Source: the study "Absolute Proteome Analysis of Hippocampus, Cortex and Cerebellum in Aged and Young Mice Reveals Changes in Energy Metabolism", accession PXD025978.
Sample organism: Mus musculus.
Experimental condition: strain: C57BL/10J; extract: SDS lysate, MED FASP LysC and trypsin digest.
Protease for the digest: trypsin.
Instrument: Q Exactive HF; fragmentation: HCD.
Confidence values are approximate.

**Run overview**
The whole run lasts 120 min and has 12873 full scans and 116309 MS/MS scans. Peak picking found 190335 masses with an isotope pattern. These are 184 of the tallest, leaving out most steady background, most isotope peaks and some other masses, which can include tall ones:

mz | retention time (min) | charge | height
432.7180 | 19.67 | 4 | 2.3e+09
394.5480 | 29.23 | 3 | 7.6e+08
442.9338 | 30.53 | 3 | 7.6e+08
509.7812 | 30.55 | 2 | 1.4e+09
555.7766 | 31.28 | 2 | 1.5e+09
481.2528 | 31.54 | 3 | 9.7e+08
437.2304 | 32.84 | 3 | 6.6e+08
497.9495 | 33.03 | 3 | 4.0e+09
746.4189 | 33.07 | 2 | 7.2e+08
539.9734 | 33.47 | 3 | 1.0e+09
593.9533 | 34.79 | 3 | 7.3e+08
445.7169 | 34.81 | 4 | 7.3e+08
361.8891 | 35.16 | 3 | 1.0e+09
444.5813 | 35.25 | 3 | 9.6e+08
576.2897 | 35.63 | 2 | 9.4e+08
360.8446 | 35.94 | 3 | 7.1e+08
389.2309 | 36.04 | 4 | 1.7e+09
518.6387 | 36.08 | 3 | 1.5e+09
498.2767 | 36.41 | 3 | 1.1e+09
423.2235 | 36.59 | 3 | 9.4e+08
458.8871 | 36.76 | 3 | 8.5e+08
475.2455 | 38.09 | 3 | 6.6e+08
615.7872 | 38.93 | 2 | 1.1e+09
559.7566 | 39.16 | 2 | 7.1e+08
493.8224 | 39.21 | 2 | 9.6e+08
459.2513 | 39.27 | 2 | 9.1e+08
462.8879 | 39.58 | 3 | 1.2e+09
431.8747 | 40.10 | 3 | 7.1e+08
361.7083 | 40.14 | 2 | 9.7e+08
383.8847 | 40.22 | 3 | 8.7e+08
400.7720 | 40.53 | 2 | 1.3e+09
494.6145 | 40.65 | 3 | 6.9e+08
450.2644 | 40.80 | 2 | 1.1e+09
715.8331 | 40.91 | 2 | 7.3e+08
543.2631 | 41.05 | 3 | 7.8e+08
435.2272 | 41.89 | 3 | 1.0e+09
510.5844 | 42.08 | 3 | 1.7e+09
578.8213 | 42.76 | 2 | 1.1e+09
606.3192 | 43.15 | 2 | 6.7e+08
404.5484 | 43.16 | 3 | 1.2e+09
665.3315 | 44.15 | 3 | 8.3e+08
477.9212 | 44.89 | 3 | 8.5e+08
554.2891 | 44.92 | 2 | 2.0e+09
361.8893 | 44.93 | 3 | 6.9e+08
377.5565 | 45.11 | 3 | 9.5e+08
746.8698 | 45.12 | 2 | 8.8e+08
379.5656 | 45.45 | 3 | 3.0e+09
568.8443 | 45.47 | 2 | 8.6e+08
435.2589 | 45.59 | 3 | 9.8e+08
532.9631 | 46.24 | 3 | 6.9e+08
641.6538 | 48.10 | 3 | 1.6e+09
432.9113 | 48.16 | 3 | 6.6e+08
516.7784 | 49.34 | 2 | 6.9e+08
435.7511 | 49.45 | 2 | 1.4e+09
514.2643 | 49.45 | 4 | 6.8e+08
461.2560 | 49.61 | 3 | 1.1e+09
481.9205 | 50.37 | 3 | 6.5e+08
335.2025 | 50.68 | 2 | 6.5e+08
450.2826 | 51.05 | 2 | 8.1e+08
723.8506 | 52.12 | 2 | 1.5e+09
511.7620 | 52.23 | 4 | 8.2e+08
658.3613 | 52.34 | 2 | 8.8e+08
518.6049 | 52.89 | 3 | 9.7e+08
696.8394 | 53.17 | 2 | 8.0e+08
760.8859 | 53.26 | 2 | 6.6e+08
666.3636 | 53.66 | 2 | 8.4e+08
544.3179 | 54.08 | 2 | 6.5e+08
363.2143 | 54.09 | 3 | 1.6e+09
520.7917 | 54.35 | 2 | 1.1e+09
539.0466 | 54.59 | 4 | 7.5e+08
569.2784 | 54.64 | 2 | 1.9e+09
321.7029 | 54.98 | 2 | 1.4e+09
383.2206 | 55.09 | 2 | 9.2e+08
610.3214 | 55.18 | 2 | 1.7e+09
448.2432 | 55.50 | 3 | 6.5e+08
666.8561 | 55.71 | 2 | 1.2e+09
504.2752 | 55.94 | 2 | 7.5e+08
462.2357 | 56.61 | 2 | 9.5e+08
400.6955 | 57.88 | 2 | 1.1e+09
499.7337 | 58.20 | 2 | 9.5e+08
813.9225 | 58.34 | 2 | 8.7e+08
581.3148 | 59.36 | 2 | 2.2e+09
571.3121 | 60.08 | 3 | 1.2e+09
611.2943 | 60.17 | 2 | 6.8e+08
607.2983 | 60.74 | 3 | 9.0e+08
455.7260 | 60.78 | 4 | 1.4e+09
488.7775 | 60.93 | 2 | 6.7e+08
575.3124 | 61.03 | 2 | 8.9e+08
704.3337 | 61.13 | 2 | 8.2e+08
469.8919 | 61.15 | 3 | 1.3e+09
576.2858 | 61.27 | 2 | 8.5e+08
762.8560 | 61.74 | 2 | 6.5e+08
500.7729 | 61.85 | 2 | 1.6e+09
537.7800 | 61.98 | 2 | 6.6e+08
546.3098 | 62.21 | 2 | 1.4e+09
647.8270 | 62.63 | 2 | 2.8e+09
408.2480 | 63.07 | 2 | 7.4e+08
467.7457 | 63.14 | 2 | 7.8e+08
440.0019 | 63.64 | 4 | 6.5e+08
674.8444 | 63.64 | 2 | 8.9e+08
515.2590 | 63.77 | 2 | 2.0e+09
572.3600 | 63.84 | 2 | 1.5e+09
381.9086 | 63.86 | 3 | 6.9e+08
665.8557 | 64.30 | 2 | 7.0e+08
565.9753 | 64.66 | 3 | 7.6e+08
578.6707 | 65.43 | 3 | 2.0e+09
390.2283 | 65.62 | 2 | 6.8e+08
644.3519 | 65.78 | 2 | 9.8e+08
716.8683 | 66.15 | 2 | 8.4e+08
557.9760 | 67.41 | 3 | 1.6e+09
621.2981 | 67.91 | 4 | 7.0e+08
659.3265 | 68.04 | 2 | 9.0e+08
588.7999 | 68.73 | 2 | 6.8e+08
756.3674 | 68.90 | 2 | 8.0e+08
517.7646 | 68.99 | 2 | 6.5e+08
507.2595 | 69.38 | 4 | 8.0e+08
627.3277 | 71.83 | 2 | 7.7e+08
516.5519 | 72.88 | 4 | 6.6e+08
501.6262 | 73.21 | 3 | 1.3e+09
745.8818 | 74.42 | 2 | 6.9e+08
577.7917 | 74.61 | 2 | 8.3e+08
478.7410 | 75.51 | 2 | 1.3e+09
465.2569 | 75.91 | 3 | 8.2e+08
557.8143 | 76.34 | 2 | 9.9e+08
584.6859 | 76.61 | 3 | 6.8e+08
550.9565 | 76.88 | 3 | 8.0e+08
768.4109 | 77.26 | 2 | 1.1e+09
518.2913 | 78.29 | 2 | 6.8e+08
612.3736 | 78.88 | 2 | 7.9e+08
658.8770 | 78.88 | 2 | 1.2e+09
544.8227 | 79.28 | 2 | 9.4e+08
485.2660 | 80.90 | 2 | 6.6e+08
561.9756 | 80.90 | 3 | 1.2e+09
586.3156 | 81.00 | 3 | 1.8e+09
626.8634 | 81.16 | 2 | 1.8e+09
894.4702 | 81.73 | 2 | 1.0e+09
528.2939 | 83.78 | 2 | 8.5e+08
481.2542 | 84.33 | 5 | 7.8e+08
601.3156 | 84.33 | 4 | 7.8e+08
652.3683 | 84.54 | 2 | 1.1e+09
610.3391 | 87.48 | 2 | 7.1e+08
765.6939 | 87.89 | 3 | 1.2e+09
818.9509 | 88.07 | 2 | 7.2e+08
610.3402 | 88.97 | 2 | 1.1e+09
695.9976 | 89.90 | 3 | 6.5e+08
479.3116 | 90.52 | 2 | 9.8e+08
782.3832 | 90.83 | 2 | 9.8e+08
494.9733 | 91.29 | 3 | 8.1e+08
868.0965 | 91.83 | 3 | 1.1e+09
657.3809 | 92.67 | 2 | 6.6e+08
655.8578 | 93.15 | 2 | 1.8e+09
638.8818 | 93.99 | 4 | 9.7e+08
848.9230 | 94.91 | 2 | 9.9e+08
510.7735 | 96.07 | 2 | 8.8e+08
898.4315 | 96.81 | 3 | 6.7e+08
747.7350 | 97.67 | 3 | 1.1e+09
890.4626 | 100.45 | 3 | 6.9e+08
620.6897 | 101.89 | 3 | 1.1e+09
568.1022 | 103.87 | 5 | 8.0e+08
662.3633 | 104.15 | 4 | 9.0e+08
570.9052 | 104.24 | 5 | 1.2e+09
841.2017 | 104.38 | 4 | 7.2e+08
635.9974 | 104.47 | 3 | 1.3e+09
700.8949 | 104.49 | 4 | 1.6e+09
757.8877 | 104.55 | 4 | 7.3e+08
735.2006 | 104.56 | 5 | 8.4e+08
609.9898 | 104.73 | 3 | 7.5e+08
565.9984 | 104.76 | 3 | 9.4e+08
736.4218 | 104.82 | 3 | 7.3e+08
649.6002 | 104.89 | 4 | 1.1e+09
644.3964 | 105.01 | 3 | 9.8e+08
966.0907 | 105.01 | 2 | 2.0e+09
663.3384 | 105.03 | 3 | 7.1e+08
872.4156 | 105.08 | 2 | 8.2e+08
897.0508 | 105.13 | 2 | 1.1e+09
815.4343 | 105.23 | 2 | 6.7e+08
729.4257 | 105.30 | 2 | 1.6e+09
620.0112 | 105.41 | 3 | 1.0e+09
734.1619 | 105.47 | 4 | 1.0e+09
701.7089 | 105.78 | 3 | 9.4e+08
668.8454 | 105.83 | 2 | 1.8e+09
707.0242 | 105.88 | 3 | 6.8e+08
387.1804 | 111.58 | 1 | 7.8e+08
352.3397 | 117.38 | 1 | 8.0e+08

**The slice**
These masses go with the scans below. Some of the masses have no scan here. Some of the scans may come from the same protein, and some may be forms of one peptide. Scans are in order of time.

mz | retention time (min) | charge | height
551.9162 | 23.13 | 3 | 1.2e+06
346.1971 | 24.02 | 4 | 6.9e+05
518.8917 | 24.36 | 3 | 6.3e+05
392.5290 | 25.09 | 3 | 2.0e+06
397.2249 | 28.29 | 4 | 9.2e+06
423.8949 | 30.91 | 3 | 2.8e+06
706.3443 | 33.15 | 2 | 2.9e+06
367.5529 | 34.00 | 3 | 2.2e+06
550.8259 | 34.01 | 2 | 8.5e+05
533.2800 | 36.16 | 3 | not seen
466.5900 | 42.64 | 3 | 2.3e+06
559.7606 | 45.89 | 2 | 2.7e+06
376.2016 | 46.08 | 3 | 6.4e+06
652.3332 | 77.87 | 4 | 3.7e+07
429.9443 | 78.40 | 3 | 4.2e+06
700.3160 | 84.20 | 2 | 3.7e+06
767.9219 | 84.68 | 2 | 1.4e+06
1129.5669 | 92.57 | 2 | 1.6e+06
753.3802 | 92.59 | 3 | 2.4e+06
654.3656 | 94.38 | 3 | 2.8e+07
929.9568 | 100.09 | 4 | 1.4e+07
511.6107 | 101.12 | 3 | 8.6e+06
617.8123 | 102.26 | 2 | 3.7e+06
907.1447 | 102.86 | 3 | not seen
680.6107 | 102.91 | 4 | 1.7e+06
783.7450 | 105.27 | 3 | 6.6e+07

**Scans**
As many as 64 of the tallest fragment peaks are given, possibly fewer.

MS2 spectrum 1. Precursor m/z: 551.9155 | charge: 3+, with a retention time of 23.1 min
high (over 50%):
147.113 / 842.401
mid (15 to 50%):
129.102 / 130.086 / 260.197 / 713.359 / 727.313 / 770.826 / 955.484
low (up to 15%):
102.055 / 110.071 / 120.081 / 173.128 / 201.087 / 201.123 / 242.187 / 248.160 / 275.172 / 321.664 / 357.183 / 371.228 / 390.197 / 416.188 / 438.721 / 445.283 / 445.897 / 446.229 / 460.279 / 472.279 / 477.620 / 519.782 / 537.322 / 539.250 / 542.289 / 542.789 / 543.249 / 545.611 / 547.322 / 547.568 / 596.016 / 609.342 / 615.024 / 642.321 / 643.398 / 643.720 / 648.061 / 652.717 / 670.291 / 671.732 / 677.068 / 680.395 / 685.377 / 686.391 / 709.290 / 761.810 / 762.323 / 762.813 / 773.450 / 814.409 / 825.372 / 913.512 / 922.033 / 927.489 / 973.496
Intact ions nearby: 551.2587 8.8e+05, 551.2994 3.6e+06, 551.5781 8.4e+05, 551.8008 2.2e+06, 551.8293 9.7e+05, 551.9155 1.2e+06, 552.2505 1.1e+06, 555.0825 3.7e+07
Explained peaks: 147.113 (y1 +K), 275.172 (y3 +GA), 390.197 (y4 +D), 670.291 (y13^2), 727.313 (y14^2 +N), 770.826 (y15^2 +S), 201.123 (b2 +LS), 129.102 (y1-H2O), 130.086 (y1-NH3), 173.128 (a2), 102.055 (imm. E)
Peptide call: LSNGARCSMNTEDGAK (fairly high, 90%)
Probably mixed in: REQEVAELK, charge 2, m/z 551.30; its peaks: 260.197 (y2), 460.279 (y4), 543.249 (b4), 642.321 (b5), 713.359 (b6), 842.401 (b7), 955.484 (b8)

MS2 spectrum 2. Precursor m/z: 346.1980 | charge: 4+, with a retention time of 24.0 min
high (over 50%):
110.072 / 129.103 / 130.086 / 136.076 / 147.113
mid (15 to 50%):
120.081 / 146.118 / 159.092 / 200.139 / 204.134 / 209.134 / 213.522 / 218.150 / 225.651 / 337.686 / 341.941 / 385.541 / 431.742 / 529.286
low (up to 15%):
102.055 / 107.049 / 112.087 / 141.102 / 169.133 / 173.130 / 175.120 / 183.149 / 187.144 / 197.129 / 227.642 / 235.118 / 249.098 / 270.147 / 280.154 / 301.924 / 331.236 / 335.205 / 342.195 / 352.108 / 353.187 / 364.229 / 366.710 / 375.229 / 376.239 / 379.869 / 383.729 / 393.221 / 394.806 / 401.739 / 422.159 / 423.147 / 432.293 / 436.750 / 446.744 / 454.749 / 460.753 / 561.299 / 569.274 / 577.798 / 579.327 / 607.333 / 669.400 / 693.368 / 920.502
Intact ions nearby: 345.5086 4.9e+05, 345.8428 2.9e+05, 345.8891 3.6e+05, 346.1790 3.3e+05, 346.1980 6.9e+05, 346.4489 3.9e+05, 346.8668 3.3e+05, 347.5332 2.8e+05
Explained peaks: 147.113 (y1 +K), 579.327 (y4 +FRE), 693.368 (y5 +N), 920.502 (y7 +NI), 460.753 (y7^2), 529.286 (y8^2 +H), 353.187 (y8^3), 385.541 (y9^3 +P), 129.103 (y1-H2O), 130.086 (y1-NH3), 280.154 (b5-NH3^2), 393.221 (b7-H2O^2), 341.941 (prec-NH3^4), 102.055 (imm. E), 110.072 (imm. H), 112.087 (imm. R-NH3), 120.081 (imm. F), 342.195 (prec-NH3^4+i)
Peptide call: KVPHNINFREK (high, 99%)

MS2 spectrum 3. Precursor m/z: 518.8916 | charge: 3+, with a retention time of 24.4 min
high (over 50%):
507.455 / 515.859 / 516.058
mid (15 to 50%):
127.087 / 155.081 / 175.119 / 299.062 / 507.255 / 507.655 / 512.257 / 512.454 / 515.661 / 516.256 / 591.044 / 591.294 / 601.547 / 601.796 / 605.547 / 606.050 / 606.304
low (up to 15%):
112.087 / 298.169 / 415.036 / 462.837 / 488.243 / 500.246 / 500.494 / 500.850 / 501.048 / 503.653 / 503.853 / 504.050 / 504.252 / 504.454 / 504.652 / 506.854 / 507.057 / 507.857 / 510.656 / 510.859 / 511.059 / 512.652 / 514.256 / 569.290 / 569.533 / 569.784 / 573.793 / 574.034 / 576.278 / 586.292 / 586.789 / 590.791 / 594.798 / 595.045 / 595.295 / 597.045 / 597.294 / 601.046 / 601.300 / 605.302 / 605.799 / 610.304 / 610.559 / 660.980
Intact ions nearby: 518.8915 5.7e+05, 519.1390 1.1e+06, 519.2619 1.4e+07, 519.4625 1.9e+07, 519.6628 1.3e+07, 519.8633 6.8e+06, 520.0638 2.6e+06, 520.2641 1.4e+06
Explained peaks: no assignments
Peptide call: unknown

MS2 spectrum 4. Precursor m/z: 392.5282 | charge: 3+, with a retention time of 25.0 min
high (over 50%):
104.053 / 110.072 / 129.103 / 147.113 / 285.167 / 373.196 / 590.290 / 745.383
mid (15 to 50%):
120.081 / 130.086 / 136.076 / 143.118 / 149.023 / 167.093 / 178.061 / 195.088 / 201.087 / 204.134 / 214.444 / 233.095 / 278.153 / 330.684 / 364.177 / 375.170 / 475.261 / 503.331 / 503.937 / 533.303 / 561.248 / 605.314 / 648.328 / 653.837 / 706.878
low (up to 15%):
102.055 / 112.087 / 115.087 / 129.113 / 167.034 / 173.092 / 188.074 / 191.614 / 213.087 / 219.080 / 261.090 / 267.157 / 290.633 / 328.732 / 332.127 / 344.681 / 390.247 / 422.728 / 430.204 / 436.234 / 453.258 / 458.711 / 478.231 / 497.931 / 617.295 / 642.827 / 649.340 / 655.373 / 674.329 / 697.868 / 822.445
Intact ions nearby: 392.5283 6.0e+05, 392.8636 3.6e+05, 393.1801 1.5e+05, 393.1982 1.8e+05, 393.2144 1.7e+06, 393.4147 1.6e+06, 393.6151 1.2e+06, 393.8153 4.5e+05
Explained peaks: 147.113 (y1 +K), 533.303 (y4 +TER), 267.157 (y4^2), 648.328 (y5 +D), 745.383 (y6 +P), 373.196 (y6^2), 422.728 (y7^2 +V), 261.090 (b2 +ME), 332.127 (b3 +A), 129.103 (y1-H2O), 130.086 (y1-NH3), 233.095 (a2), 102.055 (imm. E), 104.053 (imm. M), 112.087 (imm. R-NH3), 129.113 (imm. R)
Peptide call: MEAVPDTERK (high, 99%)

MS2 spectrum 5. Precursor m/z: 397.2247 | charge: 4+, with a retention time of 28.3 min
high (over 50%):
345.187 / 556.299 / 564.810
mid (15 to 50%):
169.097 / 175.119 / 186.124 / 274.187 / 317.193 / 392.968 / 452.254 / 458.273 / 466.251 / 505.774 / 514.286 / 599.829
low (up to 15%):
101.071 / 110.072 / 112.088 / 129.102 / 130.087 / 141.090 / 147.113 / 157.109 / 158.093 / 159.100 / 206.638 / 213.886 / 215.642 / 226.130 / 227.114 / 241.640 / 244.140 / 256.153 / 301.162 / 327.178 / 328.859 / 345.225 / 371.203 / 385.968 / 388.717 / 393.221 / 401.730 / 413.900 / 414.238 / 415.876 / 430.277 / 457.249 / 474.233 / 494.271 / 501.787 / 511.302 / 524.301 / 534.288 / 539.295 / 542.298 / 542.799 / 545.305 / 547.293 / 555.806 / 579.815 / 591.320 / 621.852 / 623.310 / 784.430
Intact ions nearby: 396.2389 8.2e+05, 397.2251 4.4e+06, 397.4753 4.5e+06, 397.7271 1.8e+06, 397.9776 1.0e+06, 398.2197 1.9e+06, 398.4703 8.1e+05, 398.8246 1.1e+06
Explained peaks: 175.119 (y1 +R), 274.187 (y2 +V), 458.273 (y4 +PS), 514.286 (b9^2), 564.810 (b10^2 +T), 157.109 (y1-H2O), 158.093 (y1-NH3), 542.298 (y5-NH3), 784.430 (y7-H2O), 556.299 (b5-H2O), 327.178 (b6-H2O^2), 505.774 (b9-NH3^2), 555.806 (b10-H2O^2), 392.968 (prec-NH3^4), 101.071 (imm. Q), 112.088 (imm. R-NH3), 393.221 (prec-NH3^4+i)
Peptide call: ARQAFPLDKTPSVR (medium, 65%) or another sequence or form (very low, 35%)

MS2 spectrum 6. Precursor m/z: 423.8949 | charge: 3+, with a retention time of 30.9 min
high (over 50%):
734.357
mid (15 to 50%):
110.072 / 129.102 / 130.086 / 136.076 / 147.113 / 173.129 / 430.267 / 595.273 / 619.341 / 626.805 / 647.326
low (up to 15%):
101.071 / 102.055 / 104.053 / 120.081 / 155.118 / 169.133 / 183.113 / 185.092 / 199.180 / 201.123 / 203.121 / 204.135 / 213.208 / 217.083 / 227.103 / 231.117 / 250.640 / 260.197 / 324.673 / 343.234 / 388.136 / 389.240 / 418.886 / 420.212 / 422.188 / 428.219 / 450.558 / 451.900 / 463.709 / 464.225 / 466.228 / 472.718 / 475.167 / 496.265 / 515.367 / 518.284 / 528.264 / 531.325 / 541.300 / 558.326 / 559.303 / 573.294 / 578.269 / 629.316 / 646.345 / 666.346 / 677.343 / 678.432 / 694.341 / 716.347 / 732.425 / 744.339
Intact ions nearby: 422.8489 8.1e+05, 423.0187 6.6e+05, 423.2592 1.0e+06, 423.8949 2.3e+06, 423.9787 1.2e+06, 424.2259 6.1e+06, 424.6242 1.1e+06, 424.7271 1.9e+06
Explained peaks: 147.113 (y1 +K), 343.234 (y3 +PV), 430.267 (y4 +S), 558.326 (y5 +Q), 464.225 (b8^2), 129.102 (y1-H2O), 130.086 (y1-NH3), 541.300 (y5-NH3), 185.092 (b3-H2O^2), 466.228 (b4-H2O), 595.273 (b5-H2O), 694.341 (b6-H2O), 102.055 (a1), 101.071 (imm. Q)
Peptide call: EEKPEVQSPVK (fairly high, 90%)

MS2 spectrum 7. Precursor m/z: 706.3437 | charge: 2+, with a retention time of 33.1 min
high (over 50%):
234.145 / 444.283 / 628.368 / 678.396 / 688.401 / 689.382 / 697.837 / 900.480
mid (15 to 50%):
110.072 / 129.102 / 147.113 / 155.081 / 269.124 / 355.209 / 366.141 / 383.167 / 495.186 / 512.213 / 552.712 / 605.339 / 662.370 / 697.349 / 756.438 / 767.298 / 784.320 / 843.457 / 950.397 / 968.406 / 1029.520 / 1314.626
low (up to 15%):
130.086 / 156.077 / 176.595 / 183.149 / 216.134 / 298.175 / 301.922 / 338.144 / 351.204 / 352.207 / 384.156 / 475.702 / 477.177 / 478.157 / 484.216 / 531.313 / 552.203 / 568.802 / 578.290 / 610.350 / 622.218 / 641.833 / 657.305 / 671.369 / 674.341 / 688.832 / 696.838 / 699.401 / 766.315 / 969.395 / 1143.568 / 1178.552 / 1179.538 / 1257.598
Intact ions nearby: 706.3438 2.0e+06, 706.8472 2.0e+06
Explained peaks: 147.113 (y1 +K), 234.145 (y2 +S), 444.283 (y4 +PL), 531.313 (y5 +S), 628.368 (y6 +P), 699.401 (y7 +A), 843.457 (y9 +SG), 900.480 (y10 +G), 1029.520 (y11 +E), 1143.568 (y12 +N), 1257.598 (y13 +N), 1314.626 (y14 +G), 155.081 (b2 +PG), 269.124 (b3 +N), 383.167 (b4 +N), 512.213 (b5 +E), 784.320 (b9), 968.406 (b11 +PS), 1178.552 (b13 +PL), 129.102 (y1-H2O), 130.086 (y1-NH3), 216.134 (y2-H2O), 610.350 (y6-H2O), 366.141 (b4-NH3), 495.186 (b5-NH3), 552.203 (b6-NH3), 766.315 (b9-H2O), 767.298 (b9-NH3), 950.397 (b11-H2O), 484.216 (a5), 697.837 (prec-NH3^2), 298.175 (int. SPL)
Peptide call: PGNNEGSGAPSPLSK (high, 99%)

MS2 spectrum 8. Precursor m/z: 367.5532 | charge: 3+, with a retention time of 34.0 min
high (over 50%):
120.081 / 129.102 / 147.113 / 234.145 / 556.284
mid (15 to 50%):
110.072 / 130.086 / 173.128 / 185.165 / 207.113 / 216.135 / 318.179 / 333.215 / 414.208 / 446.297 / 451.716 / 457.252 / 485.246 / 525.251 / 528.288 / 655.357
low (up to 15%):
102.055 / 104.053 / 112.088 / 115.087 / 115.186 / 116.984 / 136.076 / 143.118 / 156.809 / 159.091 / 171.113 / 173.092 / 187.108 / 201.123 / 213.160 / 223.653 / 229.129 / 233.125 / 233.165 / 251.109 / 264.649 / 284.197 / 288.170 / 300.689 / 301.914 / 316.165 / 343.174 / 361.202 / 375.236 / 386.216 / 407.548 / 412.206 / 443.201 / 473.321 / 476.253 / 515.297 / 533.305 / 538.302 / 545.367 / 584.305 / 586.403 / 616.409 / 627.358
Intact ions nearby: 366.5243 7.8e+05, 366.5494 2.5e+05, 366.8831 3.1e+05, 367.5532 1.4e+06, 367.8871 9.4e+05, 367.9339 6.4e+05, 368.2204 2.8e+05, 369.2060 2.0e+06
Explained peaks: 147.113 (y1 +K), 234.145 (y2 +S), 333.215 (y3 +V), 446.297 (y4 +L), 223.653 (y4^2), 545.367 (y5 +V), 616.409 (y6 +A), 515.297 (y10^2), 343.174 (b3 +ARD), 414.208 (b4 +A), 485.246 (b5 +A), 556.284 (b6 +A), 655.357 (b7 +V), 129.102 (y1-H2O), 130.086 (y1-NH3), 216.135 (y2-H2O), 386.216 (a4), 457.252 (a5), 528.288 (a6), 627.358 (a7), 143.118 (int. AV-CO), 171.113 (int. AV), 185.165 (int. VL-CO), 187.108 (int. VS), 213.160 (int. VL), 284.197 (int. AVL), 112.088 (imm. R-NH3)
Peptide call: ARDAAAVLVSK (high, 99%)

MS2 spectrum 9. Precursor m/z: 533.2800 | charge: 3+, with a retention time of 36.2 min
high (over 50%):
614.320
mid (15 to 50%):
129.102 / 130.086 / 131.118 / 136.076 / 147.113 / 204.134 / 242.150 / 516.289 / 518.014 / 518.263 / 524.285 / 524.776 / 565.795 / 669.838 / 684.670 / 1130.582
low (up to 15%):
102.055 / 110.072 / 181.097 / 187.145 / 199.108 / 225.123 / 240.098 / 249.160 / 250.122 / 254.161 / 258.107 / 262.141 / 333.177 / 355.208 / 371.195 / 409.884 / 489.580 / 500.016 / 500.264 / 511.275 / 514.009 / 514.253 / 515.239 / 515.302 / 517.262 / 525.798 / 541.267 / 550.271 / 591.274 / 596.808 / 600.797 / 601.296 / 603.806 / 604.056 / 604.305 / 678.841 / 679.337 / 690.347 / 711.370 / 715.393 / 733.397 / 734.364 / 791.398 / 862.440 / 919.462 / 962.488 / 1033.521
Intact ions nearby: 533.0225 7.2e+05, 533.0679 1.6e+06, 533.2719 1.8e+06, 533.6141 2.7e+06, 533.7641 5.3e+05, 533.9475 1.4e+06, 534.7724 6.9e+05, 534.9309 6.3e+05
Explained peaks: 147.113 (y1 +K), 262.141 (y2 +D), 333.177 (y3 +A), 962.488 (y9), 1033.521 (y10 +A), 517.262 (y10^2), 1130.582 (y11 +P), 565.795 (y11^2), 614.320 (y12^2 +P), 409.884 (y12^3), 678.841 (y13^2 +E), 242.150 (b2 +LQ), 371.195 (b3 +E), 129.102 (y1-H2O), 130.086 (y1-NH3), 515.239 (y5-H2O), 669.838 (y13-H2O^2), 734.364 (y14-NH3^2), 225.123 (b2-NH3), 524.285 (b10-H2O^2), 524.776 (b10-NH3^2), 240.098 (int. QE-H2O), 258.107 (int. QE), 102.055 (imm. E), 679.337 (y13^2+i)
Peptide call: LQEPPASSVREAADK (high, 99%)

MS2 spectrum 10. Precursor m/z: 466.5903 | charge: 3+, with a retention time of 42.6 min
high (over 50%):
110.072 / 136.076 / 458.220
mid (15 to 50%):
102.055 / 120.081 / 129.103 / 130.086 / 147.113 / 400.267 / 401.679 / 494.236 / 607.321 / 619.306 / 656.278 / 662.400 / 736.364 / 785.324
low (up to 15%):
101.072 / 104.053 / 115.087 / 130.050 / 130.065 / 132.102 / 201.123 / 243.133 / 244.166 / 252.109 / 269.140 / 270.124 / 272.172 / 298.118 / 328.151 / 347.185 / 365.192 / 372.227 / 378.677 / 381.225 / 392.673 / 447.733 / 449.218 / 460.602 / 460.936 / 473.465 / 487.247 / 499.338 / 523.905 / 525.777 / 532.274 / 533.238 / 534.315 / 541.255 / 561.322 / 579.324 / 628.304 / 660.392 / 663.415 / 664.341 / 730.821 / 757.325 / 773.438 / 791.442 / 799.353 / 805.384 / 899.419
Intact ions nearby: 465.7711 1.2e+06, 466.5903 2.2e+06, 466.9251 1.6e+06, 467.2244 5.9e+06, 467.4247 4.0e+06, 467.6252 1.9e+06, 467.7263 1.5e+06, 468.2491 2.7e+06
Explained peaks: 147.113 (y1 +K), 400.267 (y3 +PR), 499.338 (y4 +V), 662.400 (y5 +Y), 791.442 (y6 +E), 252.109 (b2 +HN), 365.192 (b3 +I), 494.236 (b4 +E), 607.321 (b5 +I), 736.364 (b6 +E), 899.419 (b7 +Y), 129.103 (y1-H2O), 130.086 (y1-NH3), 773.438 (y6-H2O), 347.185 (b3-H2O), 579.324 (a5), 102.055 (imm. E), 110.072 (imm. H), 136.076 (imm. Y)
Peptide call: HNIEIEYVPRK (high, 99%)

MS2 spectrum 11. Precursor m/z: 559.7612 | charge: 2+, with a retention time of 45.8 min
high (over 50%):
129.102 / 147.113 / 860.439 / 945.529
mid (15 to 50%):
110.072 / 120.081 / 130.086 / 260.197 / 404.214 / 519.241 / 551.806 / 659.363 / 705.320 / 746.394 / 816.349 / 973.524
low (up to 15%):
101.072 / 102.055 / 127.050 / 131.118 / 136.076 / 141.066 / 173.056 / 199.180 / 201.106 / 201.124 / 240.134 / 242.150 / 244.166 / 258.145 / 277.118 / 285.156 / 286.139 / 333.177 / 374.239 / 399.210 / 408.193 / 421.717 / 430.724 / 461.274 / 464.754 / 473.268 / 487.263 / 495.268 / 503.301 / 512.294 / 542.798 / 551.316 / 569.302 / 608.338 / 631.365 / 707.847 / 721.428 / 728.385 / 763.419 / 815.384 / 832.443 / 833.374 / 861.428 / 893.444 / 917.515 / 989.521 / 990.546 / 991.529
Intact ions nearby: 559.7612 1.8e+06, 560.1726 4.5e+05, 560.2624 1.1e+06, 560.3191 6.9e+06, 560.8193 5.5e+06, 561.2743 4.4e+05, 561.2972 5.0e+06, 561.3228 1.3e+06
Explained peaks: 147.113 (y1 +K), 333.177 (y3 +GE), 404.214 (y4 +A), 519.241 (y5 +N[Deamidated]), 705.320 (y6 +W), 833.374 (y7 +Q), 173.056 (b2 +GD), 286.139 (b3 +L), 129.102 (y1-H2O), 130.086 (y1-NH3), 816.349 (y7-NH3), 408.193 (y7-H2O^2), 258.145 (a3), 101.072 (imm. Q), 102.055 (imm. E)
Peptide call: GDLQWN[Deamidated]AGEK (high, 99%)

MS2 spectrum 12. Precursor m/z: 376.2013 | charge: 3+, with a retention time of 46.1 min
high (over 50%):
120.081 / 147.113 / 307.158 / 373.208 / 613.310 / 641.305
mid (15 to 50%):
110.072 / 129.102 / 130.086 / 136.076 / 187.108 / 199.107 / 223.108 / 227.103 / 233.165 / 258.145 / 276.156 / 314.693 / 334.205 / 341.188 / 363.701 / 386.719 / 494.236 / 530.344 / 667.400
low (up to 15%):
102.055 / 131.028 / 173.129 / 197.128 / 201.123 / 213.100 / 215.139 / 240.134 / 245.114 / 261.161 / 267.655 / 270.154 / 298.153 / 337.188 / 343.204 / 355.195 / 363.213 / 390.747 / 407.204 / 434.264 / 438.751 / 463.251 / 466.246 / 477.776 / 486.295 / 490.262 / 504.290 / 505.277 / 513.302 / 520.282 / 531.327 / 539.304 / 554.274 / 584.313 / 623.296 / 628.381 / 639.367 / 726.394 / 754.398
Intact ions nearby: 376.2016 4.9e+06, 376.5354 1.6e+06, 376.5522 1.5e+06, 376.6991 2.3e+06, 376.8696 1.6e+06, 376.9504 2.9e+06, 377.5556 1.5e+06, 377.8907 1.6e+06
Explained peaks: 147.113 (y1 +K), 276.156 (y2 +E), 373.208 (y3 +P), 187.108 (y3^2), 486.295 (y4 +L), 438.751 (y7^2 +RSF), 520.282 (y8^2 +Y), 407.204 (b3 +SYR), 494.236 (b4 +S), 641.305 (b5 +F), 129.102 (y1-H2O), 130.086 (y1-NH3), 258.145 (y2-H2O), 355.195 (y3-H2O), 623.296 (b5-H2O), 223.108 (a2), 613.310 (a5), 199.107 (int. PE-CO), 227.103 (int. PE), 233.165 (int. FL-CO), 261.161 (int. FL), 504.290 (int. RSFL), 554.274 (int. YRSF), 102.055 (imm. E), 120.081 (imm. F), 136.076 (imm. Y)
Peptide call: SYRSFLPEK (high, 99%)

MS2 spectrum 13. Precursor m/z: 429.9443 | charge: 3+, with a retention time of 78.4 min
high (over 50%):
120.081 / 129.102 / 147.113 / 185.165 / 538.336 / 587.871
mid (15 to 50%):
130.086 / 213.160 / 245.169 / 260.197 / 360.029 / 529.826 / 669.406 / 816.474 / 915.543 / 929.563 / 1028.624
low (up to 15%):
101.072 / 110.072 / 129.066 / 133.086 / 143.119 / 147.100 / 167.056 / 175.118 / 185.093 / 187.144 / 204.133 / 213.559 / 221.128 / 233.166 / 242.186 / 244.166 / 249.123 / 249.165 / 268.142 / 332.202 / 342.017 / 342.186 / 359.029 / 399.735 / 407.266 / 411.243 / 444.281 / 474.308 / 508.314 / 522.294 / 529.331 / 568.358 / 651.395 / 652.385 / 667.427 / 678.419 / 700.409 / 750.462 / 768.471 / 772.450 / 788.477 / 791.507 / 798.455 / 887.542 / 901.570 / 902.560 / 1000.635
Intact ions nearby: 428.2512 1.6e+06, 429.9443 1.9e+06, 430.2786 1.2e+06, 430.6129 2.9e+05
Explained peaks: 147.113 (y1 +K), 260.197 (y2 +L), 407.266 (y3 +F), 508.314 (y4 +T), 678.419 (y6 +GL), 791.507 (y7 +L), 474.308 (y8^2 +R), 538.336 (y9^2 +Q), 587.871 (y10^2 +V), 213.160 (b2 +LV), 249.165 (b4^2 +QR), 667.427 (b6 +LG), 1028.624 (b9 +LTF), 129.102 (y1-H2O), 130.086 (y1-NH3), 242.186 (y2-H2O), 529.331 (y9-H2O^2), 529.826 (y9-NH3^2), 185.165 (a2), 1000.635 (a9), 221.128 (int. TF-CO), 249.123 (int. TF), 101.072 (imm. Q), 120.081 (imm. F)
Peptide call: LVQRLGLTFLK (high, 99%)

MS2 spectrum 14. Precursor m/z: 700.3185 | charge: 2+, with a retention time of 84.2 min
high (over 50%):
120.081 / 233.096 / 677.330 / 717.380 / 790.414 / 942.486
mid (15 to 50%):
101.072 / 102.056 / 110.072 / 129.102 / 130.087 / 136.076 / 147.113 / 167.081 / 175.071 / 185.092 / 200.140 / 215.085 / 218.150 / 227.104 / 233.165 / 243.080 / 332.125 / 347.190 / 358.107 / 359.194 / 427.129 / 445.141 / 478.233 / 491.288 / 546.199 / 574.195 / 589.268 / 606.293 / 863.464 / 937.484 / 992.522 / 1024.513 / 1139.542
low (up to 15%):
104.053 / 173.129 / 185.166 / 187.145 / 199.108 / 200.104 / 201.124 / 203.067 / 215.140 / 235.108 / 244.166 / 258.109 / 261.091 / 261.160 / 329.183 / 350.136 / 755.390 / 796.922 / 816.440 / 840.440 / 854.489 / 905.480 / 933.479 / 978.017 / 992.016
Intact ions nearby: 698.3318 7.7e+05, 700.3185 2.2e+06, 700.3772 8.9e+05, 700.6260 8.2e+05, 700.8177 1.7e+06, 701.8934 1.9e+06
Explained peaks: 147.113 (y1 +K), 218.150 (y2 +A), 347.190 (y3 +E), 478.233 (y4 +M), 606.293 (y5 +Q), 677.330 (y6 +A), 790.414 (y7 +L), 937.484 (y8 +F), 1024.513 (y9 +S), 1139.542 (y10 +D), 261.091 (b2 +EM), 129.102 (y1-H2O), 130.087 (y1-NH3), 200.140 (y2-H2O), 201.124 (y2-NH3), 329.183 (y3-H2O), 589.268 (y5-NH3), 243.080 (b2-H2O), 358.107 (b3-H2O), 445.141 (b4-H2O), 102.056 (a1), 233.096 (a2), 175.071 (int. DS-CO), 200.104 (int. AQ), 203.067 (int. DS), 233.165 (int. FL-CO), 235.108 (int. SF), 261.160 (int. FL), 332.125 (int. DSF-H2O), 350.136 (int. DSF), 101.072 (imm. Q), 104.053 (imm. M), 120.081 (imm. F)
Peptide call: EMDSFLAQMEAK (high, 99%)

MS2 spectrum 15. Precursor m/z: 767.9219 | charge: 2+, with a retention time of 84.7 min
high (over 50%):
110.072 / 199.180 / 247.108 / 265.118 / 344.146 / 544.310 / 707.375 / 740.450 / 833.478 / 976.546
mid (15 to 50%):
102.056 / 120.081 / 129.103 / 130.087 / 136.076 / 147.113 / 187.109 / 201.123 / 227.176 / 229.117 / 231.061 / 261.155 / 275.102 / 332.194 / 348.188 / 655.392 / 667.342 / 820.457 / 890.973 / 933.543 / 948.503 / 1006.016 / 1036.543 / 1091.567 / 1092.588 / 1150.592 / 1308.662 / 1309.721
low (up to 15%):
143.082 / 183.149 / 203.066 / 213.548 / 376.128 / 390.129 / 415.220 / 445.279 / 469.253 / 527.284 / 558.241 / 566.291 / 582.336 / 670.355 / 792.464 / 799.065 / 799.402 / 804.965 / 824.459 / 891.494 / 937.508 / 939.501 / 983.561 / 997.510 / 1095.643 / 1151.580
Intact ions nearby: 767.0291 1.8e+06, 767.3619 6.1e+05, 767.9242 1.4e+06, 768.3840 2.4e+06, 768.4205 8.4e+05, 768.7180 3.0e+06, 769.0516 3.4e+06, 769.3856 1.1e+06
Explained peaks: 147.113 (y1 +K), 348.188 (y3 +NS), 544.310 (y5 +PV), 707.375 (y6 +Y), 820.457 (y7 +I), 933.543 (y8 +I), 1036.543 (y9 +C), 1150.592 (y10 +N), 1308.662 (y12 +GT), 227.176 (b2 +LI), 129.103 (y1-H2O), 130.087 (y1-NH3), 527.284 (y5-NH3), 199.180 (a2), 376.128 (int. GTNC), 136.076 (imm. Y)
Peptide call: LIGTNCIIYPVNSK (high, 99%)

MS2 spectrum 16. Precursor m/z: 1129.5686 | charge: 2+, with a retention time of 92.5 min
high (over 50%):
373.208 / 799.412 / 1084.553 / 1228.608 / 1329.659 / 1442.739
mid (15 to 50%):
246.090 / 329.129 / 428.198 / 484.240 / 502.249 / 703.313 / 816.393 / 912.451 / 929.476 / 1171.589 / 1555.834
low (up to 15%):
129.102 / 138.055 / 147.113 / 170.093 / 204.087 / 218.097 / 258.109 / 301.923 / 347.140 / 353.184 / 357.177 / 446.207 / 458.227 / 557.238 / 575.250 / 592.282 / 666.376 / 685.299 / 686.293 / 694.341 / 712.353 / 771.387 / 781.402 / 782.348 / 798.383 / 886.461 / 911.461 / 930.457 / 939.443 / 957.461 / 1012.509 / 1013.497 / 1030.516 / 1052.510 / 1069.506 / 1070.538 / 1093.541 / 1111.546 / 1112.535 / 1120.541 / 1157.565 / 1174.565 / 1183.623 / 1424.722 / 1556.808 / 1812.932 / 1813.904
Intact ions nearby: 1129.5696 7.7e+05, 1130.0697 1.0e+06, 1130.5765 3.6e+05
Explained peaks: 147.113 (y1 +K), 373.208 (y3 +PE), 502.249 (y4 +E), 799.412 (y7 +PTV), 886.461 (y8 +S), 1084.553 (y10 +PT), 1171.589 (y11 +S), 1228.608 (y12 +G), 1329.659 (y13 +T), 1442.739 (y14 +L), 1555.834 (y15 +L), 1812.932 (y17 +EQ), 246.090 (b2 +NM), 347.140 (b3 +T), 446.207 (b4 +V), 575.250 (b5 +E), 703.313 (b6 +Q), 816.393 (b7 +L), 929.476 (b8 +L), 1030.516 (b9 +T), 1174.565 (b11 +GS), 129.102 (y1-H2O), 484.240 (y4-H2O), 781.402 (y7-H2O), 1424.722 (y14-H2O), 329.129 (b3-H2O), 428.198 (b4-H2O), 557.238 (b5-H2O), 685.299 (b6-H2O), 686.293 (b6-NH3), 798.383 (b7-H2O), 911.461 (b8-H2O), 912.451 (b8-NH3), 1012.509 (b9-H2O), 1013.497 (b9-NH3), 1070.538 (b10-NH3), 1157.565 (b11-NH3), 218.097 (a2), 1120.541 (prec-H2O^2), 258.109 (int. EQ), 357.177 (int. VEQ), 458.227 (int. TVEQ)
Peptide call: NMTVEQLLTGSPTSPTVEPEK (high, 99%)

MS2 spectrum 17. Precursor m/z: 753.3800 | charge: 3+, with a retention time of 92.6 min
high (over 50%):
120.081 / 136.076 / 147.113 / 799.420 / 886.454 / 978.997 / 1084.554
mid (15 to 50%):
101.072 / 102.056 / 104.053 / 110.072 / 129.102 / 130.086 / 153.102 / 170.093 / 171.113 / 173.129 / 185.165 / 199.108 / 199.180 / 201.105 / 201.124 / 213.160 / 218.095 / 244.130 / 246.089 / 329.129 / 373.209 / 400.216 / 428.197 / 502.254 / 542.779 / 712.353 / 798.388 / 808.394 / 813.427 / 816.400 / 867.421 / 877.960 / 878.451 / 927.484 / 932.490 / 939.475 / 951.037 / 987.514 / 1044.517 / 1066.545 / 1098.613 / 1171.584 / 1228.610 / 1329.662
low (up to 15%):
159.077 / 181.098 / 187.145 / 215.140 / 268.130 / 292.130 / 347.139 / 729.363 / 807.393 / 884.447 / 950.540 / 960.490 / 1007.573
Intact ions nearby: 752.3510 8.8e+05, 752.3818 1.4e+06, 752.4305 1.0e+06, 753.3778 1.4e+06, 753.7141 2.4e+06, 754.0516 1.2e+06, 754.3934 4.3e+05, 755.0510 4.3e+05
Same neutral mass as scan 16, in a different charge state and at about the same time. Recurring here: scan 16's y3, y4, y7, y8, y10, y11, y12 and y13.
Explained peaks: 147.113 (y1 +K), 373.209 (y3 +PE), 502.254 (y4 +E), 799.420 (y7 +PTV), 400.216 (y7^2), 886.454 (y8 +S), 987.514 (y9 +T), 1084.554 (y10 +P), 542.779 (y10^2), 1171.584 (y11 +S), 1228.610 (y12 +G), 1329.662 (y13 +T), 246.089 (b2 +NM), 347.139 (b3 +T), 816.400 (b7), 129.102 (y1-H2O), 130.086 (y1-NH3), 1066.545 (y10-H2O), 329.129 (b3-H2O), 428.197 (b4-H2O), 798.388 (b7-H2O), 218.095 (a2), 159.077 (int. TG), 171.113 (int. PT-CO), 173.129 (int. TV-CO), 181.098 (int. PT-H2O), 187.145 (int. LT-CO), 199.108 (int. PT), 201.124 (int. TV), 215.140 (int. LT), 101.072 (imm. Q), 102.056 (imm. E), 104.053 (imm. M)
Peptide call: NMTVEQLLTGSPTSPTVEPEK (high, 99%)

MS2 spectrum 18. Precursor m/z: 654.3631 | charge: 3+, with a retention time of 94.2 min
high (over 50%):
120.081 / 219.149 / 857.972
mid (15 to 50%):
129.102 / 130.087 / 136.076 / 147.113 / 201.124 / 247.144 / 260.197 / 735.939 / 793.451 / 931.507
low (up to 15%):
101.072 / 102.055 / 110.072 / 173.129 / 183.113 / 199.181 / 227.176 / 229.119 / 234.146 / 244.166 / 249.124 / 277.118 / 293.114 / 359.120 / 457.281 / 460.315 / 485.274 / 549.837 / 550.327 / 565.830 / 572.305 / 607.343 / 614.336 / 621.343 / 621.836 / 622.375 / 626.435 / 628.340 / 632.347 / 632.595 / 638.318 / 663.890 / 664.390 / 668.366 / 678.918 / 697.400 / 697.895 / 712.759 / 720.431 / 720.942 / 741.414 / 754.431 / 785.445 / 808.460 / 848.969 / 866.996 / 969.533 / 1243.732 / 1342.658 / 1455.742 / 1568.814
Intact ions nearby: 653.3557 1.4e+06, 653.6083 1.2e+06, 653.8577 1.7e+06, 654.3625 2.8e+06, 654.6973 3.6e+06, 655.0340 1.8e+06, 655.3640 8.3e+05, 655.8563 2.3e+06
Explained peaks: 147.113 (y1 +K), 260.197 (y2 +L), 460.315 (y4 +SL), 565.830 (y10^2), 1243.732 (y11 +L), 622.375 (y11^2), 678.918 (y12^2 +L), 735.939 (y13^2 +N), 793.451 (y14^2 +D), 857.972 (y15^2 +E), 931.507 (y16^2 +F), 621.343 (y16^3), 247.144 (b2 +VF), 129.102 (y1-H2O), 130.087 (y1-NH3), 848.969 (y15-H2O^2), 219.149 (a2), 173.129 (int. SL-CO), 183.113 (int. SL-H2O), 199.181 (int. LL-CO), 201.124 (int. SL), 227.176 (int. LL), 249.124 (int. FE-CO), 277.118 (int. FE), 359.120 (int. EDN), 102.055 (imm. E), 120.081 (imm. F)
Peptide call: VFEDNLLNDRVSVSLLK (high, 99%)

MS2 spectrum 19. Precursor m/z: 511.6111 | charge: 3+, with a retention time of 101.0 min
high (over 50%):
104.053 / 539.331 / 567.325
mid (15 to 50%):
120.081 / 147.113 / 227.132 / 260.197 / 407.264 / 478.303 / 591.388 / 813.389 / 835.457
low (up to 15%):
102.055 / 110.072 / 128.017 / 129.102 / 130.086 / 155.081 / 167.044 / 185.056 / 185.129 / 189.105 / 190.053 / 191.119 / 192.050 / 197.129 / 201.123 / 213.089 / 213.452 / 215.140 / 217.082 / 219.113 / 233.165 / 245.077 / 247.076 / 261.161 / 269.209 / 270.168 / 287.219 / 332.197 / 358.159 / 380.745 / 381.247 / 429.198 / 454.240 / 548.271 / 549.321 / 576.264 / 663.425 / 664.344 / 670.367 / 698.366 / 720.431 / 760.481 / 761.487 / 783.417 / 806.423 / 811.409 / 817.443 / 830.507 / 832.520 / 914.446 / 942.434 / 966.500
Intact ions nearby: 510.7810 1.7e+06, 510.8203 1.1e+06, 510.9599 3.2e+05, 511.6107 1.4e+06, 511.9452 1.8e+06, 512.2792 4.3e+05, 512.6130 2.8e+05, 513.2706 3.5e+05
Explained peaks: no assignments
Peptide call: none found

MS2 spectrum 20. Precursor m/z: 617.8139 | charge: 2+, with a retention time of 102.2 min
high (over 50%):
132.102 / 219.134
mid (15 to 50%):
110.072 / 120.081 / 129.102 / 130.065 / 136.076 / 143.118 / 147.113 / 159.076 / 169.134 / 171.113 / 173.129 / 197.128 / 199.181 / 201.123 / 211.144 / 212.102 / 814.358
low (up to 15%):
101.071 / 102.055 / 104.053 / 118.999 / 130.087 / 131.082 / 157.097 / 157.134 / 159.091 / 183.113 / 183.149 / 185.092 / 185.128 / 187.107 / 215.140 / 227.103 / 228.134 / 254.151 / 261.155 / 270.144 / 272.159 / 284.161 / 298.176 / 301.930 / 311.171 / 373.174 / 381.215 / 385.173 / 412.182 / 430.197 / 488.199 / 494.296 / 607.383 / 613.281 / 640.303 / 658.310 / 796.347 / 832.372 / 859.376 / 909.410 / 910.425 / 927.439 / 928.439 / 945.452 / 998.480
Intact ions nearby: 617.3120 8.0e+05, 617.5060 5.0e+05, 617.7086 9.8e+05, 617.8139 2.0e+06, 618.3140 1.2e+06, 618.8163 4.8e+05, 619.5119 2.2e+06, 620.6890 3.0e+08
Explained peaks: 132.102 (y1 +L), 219.134 (y2 +S), 171.113 (b2 +GL), 228.134 (b3 +G), 430.197 (b5 +SD), 658.310 (b7 +LD), 832.372 (b9 +SS), 945.452 (b10 +L), 201.123 (y2-H2O), 272.159 (y3-H2O), 412.182 (b5-H2O), 640.303 (b7-H2O), 814.358 (b9-H2O), 927.439 (b10-H2O), 998.480 (b11-H2O), 143.118 (a2), 373.174 (int. LGSD), 928.439 (b10-H2O+i)
Peptide call: GLGSDLDSSLASL (high, 99%)

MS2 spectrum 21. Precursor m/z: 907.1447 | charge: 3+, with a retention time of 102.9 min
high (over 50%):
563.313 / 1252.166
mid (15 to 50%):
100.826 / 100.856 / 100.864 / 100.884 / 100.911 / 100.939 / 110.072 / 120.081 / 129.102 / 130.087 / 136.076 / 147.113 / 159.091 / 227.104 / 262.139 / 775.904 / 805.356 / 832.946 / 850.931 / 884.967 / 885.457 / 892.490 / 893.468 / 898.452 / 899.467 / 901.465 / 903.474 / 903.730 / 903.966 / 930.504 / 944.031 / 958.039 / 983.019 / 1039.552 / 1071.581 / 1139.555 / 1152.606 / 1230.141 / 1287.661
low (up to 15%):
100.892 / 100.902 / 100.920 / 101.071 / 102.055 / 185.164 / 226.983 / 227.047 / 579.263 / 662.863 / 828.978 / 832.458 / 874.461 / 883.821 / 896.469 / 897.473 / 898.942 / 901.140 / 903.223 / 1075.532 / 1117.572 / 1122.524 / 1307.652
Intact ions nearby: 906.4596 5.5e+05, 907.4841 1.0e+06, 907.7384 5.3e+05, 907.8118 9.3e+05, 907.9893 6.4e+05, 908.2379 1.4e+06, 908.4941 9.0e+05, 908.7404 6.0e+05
Explained peaks: 147.113 (y1 +K), 262.139 (y2 +D), 579.263 (y5 +STE), 805.356 (y7 +PE), 958.039 (b18^2), 129.102 (y1-H2O), 130.087 (y1-NH3), 901.140 (prec-H2O^3), 901.465 (prec-NH3^3), 101.071 (imm. Q), 102.055 (imm. E), 120.081 (imm. F)
Peptide call: SIRGVLTQFRAALLEAGMPESTEDK (low, 60%) or another sequence or form (low, 40%)

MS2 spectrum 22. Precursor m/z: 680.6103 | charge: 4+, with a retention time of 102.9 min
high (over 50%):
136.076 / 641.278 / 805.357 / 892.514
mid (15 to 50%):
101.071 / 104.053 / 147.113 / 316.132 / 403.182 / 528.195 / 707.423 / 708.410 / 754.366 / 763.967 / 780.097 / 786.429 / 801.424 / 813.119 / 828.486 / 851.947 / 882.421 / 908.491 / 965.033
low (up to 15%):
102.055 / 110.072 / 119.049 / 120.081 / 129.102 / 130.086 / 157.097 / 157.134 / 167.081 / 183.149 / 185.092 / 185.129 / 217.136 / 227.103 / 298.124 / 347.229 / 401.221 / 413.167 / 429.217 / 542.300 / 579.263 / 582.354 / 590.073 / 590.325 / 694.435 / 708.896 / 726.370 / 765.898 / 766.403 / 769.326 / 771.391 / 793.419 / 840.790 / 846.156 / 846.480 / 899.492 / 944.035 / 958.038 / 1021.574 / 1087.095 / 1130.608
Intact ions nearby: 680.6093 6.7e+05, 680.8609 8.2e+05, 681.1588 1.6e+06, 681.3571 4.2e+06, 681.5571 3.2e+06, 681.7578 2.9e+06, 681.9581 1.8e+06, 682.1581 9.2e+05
Explained peaks: 147.113 (y1 +K), 579.263 (y5), 805.357 (y7 +PE), 403.182 (y7^2), 707.423 (b13^2), 763.967 (b14^2 +L), 828.486 (b15^2 +E), 892.514 (b17^2 +AG), 958.038 (b18^2 +M), 129.102 (y1-H2O), 130.086 (y1-NH3), 101.071 (imm. Q), 102.055 (imm. E), 104.053 (imm. M), 120.081 (imm. F)
Peptide call: SIRGVLTQFRAALLEAGMPESTEDK (fairly high, 90%)
Probably mixed in: LPEADDIQYPSMLLLTADHDDRVVPLHSLK, charge 5, m/z 681.16; its peaks: 347.229 (y3), 641.278 (b6), 754.366 (b7), 882.421 (b8)

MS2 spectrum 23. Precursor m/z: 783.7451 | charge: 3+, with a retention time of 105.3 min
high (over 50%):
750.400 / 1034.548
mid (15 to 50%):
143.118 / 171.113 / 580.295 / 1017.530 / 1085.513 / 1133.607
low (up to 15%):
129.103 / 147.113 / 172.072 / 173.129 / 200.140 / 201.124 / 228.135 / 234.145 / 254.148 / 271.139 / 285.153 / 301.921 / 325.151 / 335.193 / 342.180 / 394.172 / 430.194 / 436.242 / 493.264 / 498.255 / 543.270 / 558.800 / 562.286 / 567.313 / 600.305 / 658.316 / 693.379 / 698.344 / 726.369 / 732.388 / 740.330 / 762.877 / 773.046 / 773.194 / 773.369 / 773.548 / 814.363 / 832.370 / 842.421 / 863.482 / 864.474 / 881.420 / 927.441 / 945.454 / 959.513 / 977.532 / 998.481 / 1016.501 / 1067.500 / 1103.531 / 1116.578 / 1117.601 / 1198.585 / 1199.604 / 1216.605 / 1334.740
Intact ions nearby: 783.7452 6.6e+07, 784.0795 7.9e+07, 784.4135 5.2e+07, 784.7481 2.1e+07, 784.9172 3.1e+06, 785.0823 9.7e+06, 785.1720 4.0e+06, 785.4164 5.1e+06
Compared with scan 20, this peptide measures about 1114.60 Da heavier. The peaks in common include that scan's b2, b3, b5, b9 and b10.
Explained peaks: 147.113 (y1 +K), 234.145 (y2 +S), 335.193 (y3 +T), 436.242 (y4 +T), 493.264 (y5 +G), 580.295 (y6 +S), 693.379 (y7 +I), 750.400 (y8 +G), 863.482 (y9 +L), 977.532 (y10 +N), 1034.548 (y11 +G), 1133.607 (y12 +V), 567.313 (y12^2), 171.113 (b2 +GL), 228.135 (b3 +G), 430.194 (b5 +SD), 832.370 (b9), 945.454 (b10 +L), 1016.501 (b11 +A), 1103.531 (b12 +S), 1216.605 (b13 +L), 129.103 (y1-H2O), 562.286 (y6-H2O), 732.388 (y8-H2O), 959.513 (y10-H2O), 1017.530 (y11-NH3), 558.800 (y12-NH3^2), 814.363 (b9-H2O), 927.441 (b10-H2O), 998.481 (b11-H2O), 1085.513 (b12-H2O), 1198.585 (b13-H2O), 143.118 (a2), 200.140 (a3), 172.072 (int. GN), 173.129 (int. SL-CO), 201.124 (int. SL), 271.139 (int. VGN), 342.180 (int. GNLG)
Peptide call: GLGSDLDSSLASLVGNLGISGTTSK (high, 99%)

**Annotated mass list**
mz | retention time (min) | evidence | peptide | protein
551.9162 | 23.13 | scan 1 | LSNGARCSMNTEDGAK | Ube2o
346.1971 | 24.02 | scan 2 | KVPHNINFREK | Cpsf1
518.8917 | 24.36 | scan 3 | unlabelled | -
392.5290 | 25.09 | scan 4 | MEAVPDTERK | Ube2o
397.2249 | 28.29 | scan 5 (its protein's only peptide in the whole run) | ARQAFPLDKTPSVR (uncertain) | Hmgxb3, if the peptide is right (rests on one peptide)
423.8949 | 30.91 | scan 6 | EEKPEVQSPVK | Ube2o
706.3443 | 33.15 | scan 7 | PGNNEGSGAPSPLSK | Snap91
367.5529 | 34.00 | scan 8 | ARDAAAVLVSK | Tbcd
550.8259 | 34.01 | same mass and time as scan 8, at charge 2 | ARDAAAVLVSK | Tbcd
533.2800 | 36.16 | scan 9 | LQEPPASSVREAADK | Cpsf1
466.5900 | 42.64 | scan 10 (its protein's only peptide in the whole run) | HNIEIEYVPRK | Lingo1 (rests on one peptide)
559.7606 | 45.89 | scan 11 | GDLQWN[Deamidated]AGEK | Snap91
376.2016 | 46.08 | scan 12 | SYRSFLPEK | Ube2o
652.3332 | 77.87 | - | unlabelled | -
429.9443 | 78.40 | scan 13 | LVQRLGLTFLK | Tbcd
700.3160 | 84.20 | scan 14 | EMDSFLAQMEAK | Dnajc9
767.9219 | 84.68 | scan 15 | LIGTNCIIYPVNSK | Ube2o
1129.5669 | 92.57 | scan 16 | NMTVEQLLTGSPTSPTVEPEK | Ube2o
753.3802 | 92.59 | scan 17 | NMTVEQLLTGSPTSPTVEPEK | Ube2o
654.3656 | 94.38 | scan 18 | VFEDNLLNDRVSVSLLK | Tbcd
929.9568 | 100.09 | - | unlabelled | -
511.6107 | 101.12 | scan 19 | unlabelled | -
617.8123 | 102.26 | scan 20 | GLGSDLDSSLASL | Snap91
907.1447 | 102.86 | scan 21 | SIRGVLTQFRAALLEAGMPESTEDK (uncertain) | Ube2o, if the peptide is right
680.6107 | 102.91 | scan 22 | SIRGVLTQFRAALLEAGMPESTEDK | Ube2o
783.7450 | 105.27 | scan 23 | GLGSDLDSSLASLVGNLGISGTTSK | Snap91

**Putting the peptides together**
- Scans 1, 4, 6, 12, 15, 16, 17 and 22: 7 peptides of (E3-independent) E2 ubiquitin-conjugating enzyme UBE2O (Ube2o, Q6ZPJ3). These scans cover residues 172-185, 219-234, 823-843, 876-896, 1236-1244 and 1264-1288 of its 1288 residues. Scan 21 may belong here too.
- Scans 2 and 9: 2 peptides of Cleavage and polyadenylation specificity factor subunit 1 (Cpsf1, Q9EPU4). These scans cover residues 400-414 and 892-902 of its 1441 residues.
- Scans 7, 11, 20 and 23: 4 peptides of Clathrin coat assembly protein AP180 (Snap91, Q61548). These scans cover residues 290-304, 750-774 and 776-785 of its 901 residues.
- Scans 8, 13 and 18: 3 peptides of Tubulin-specific chaperone D (Tbcd, Q8BYA0). These scans cover residues 203-213, 300-310 and 1032-1048 of its 1196 residues.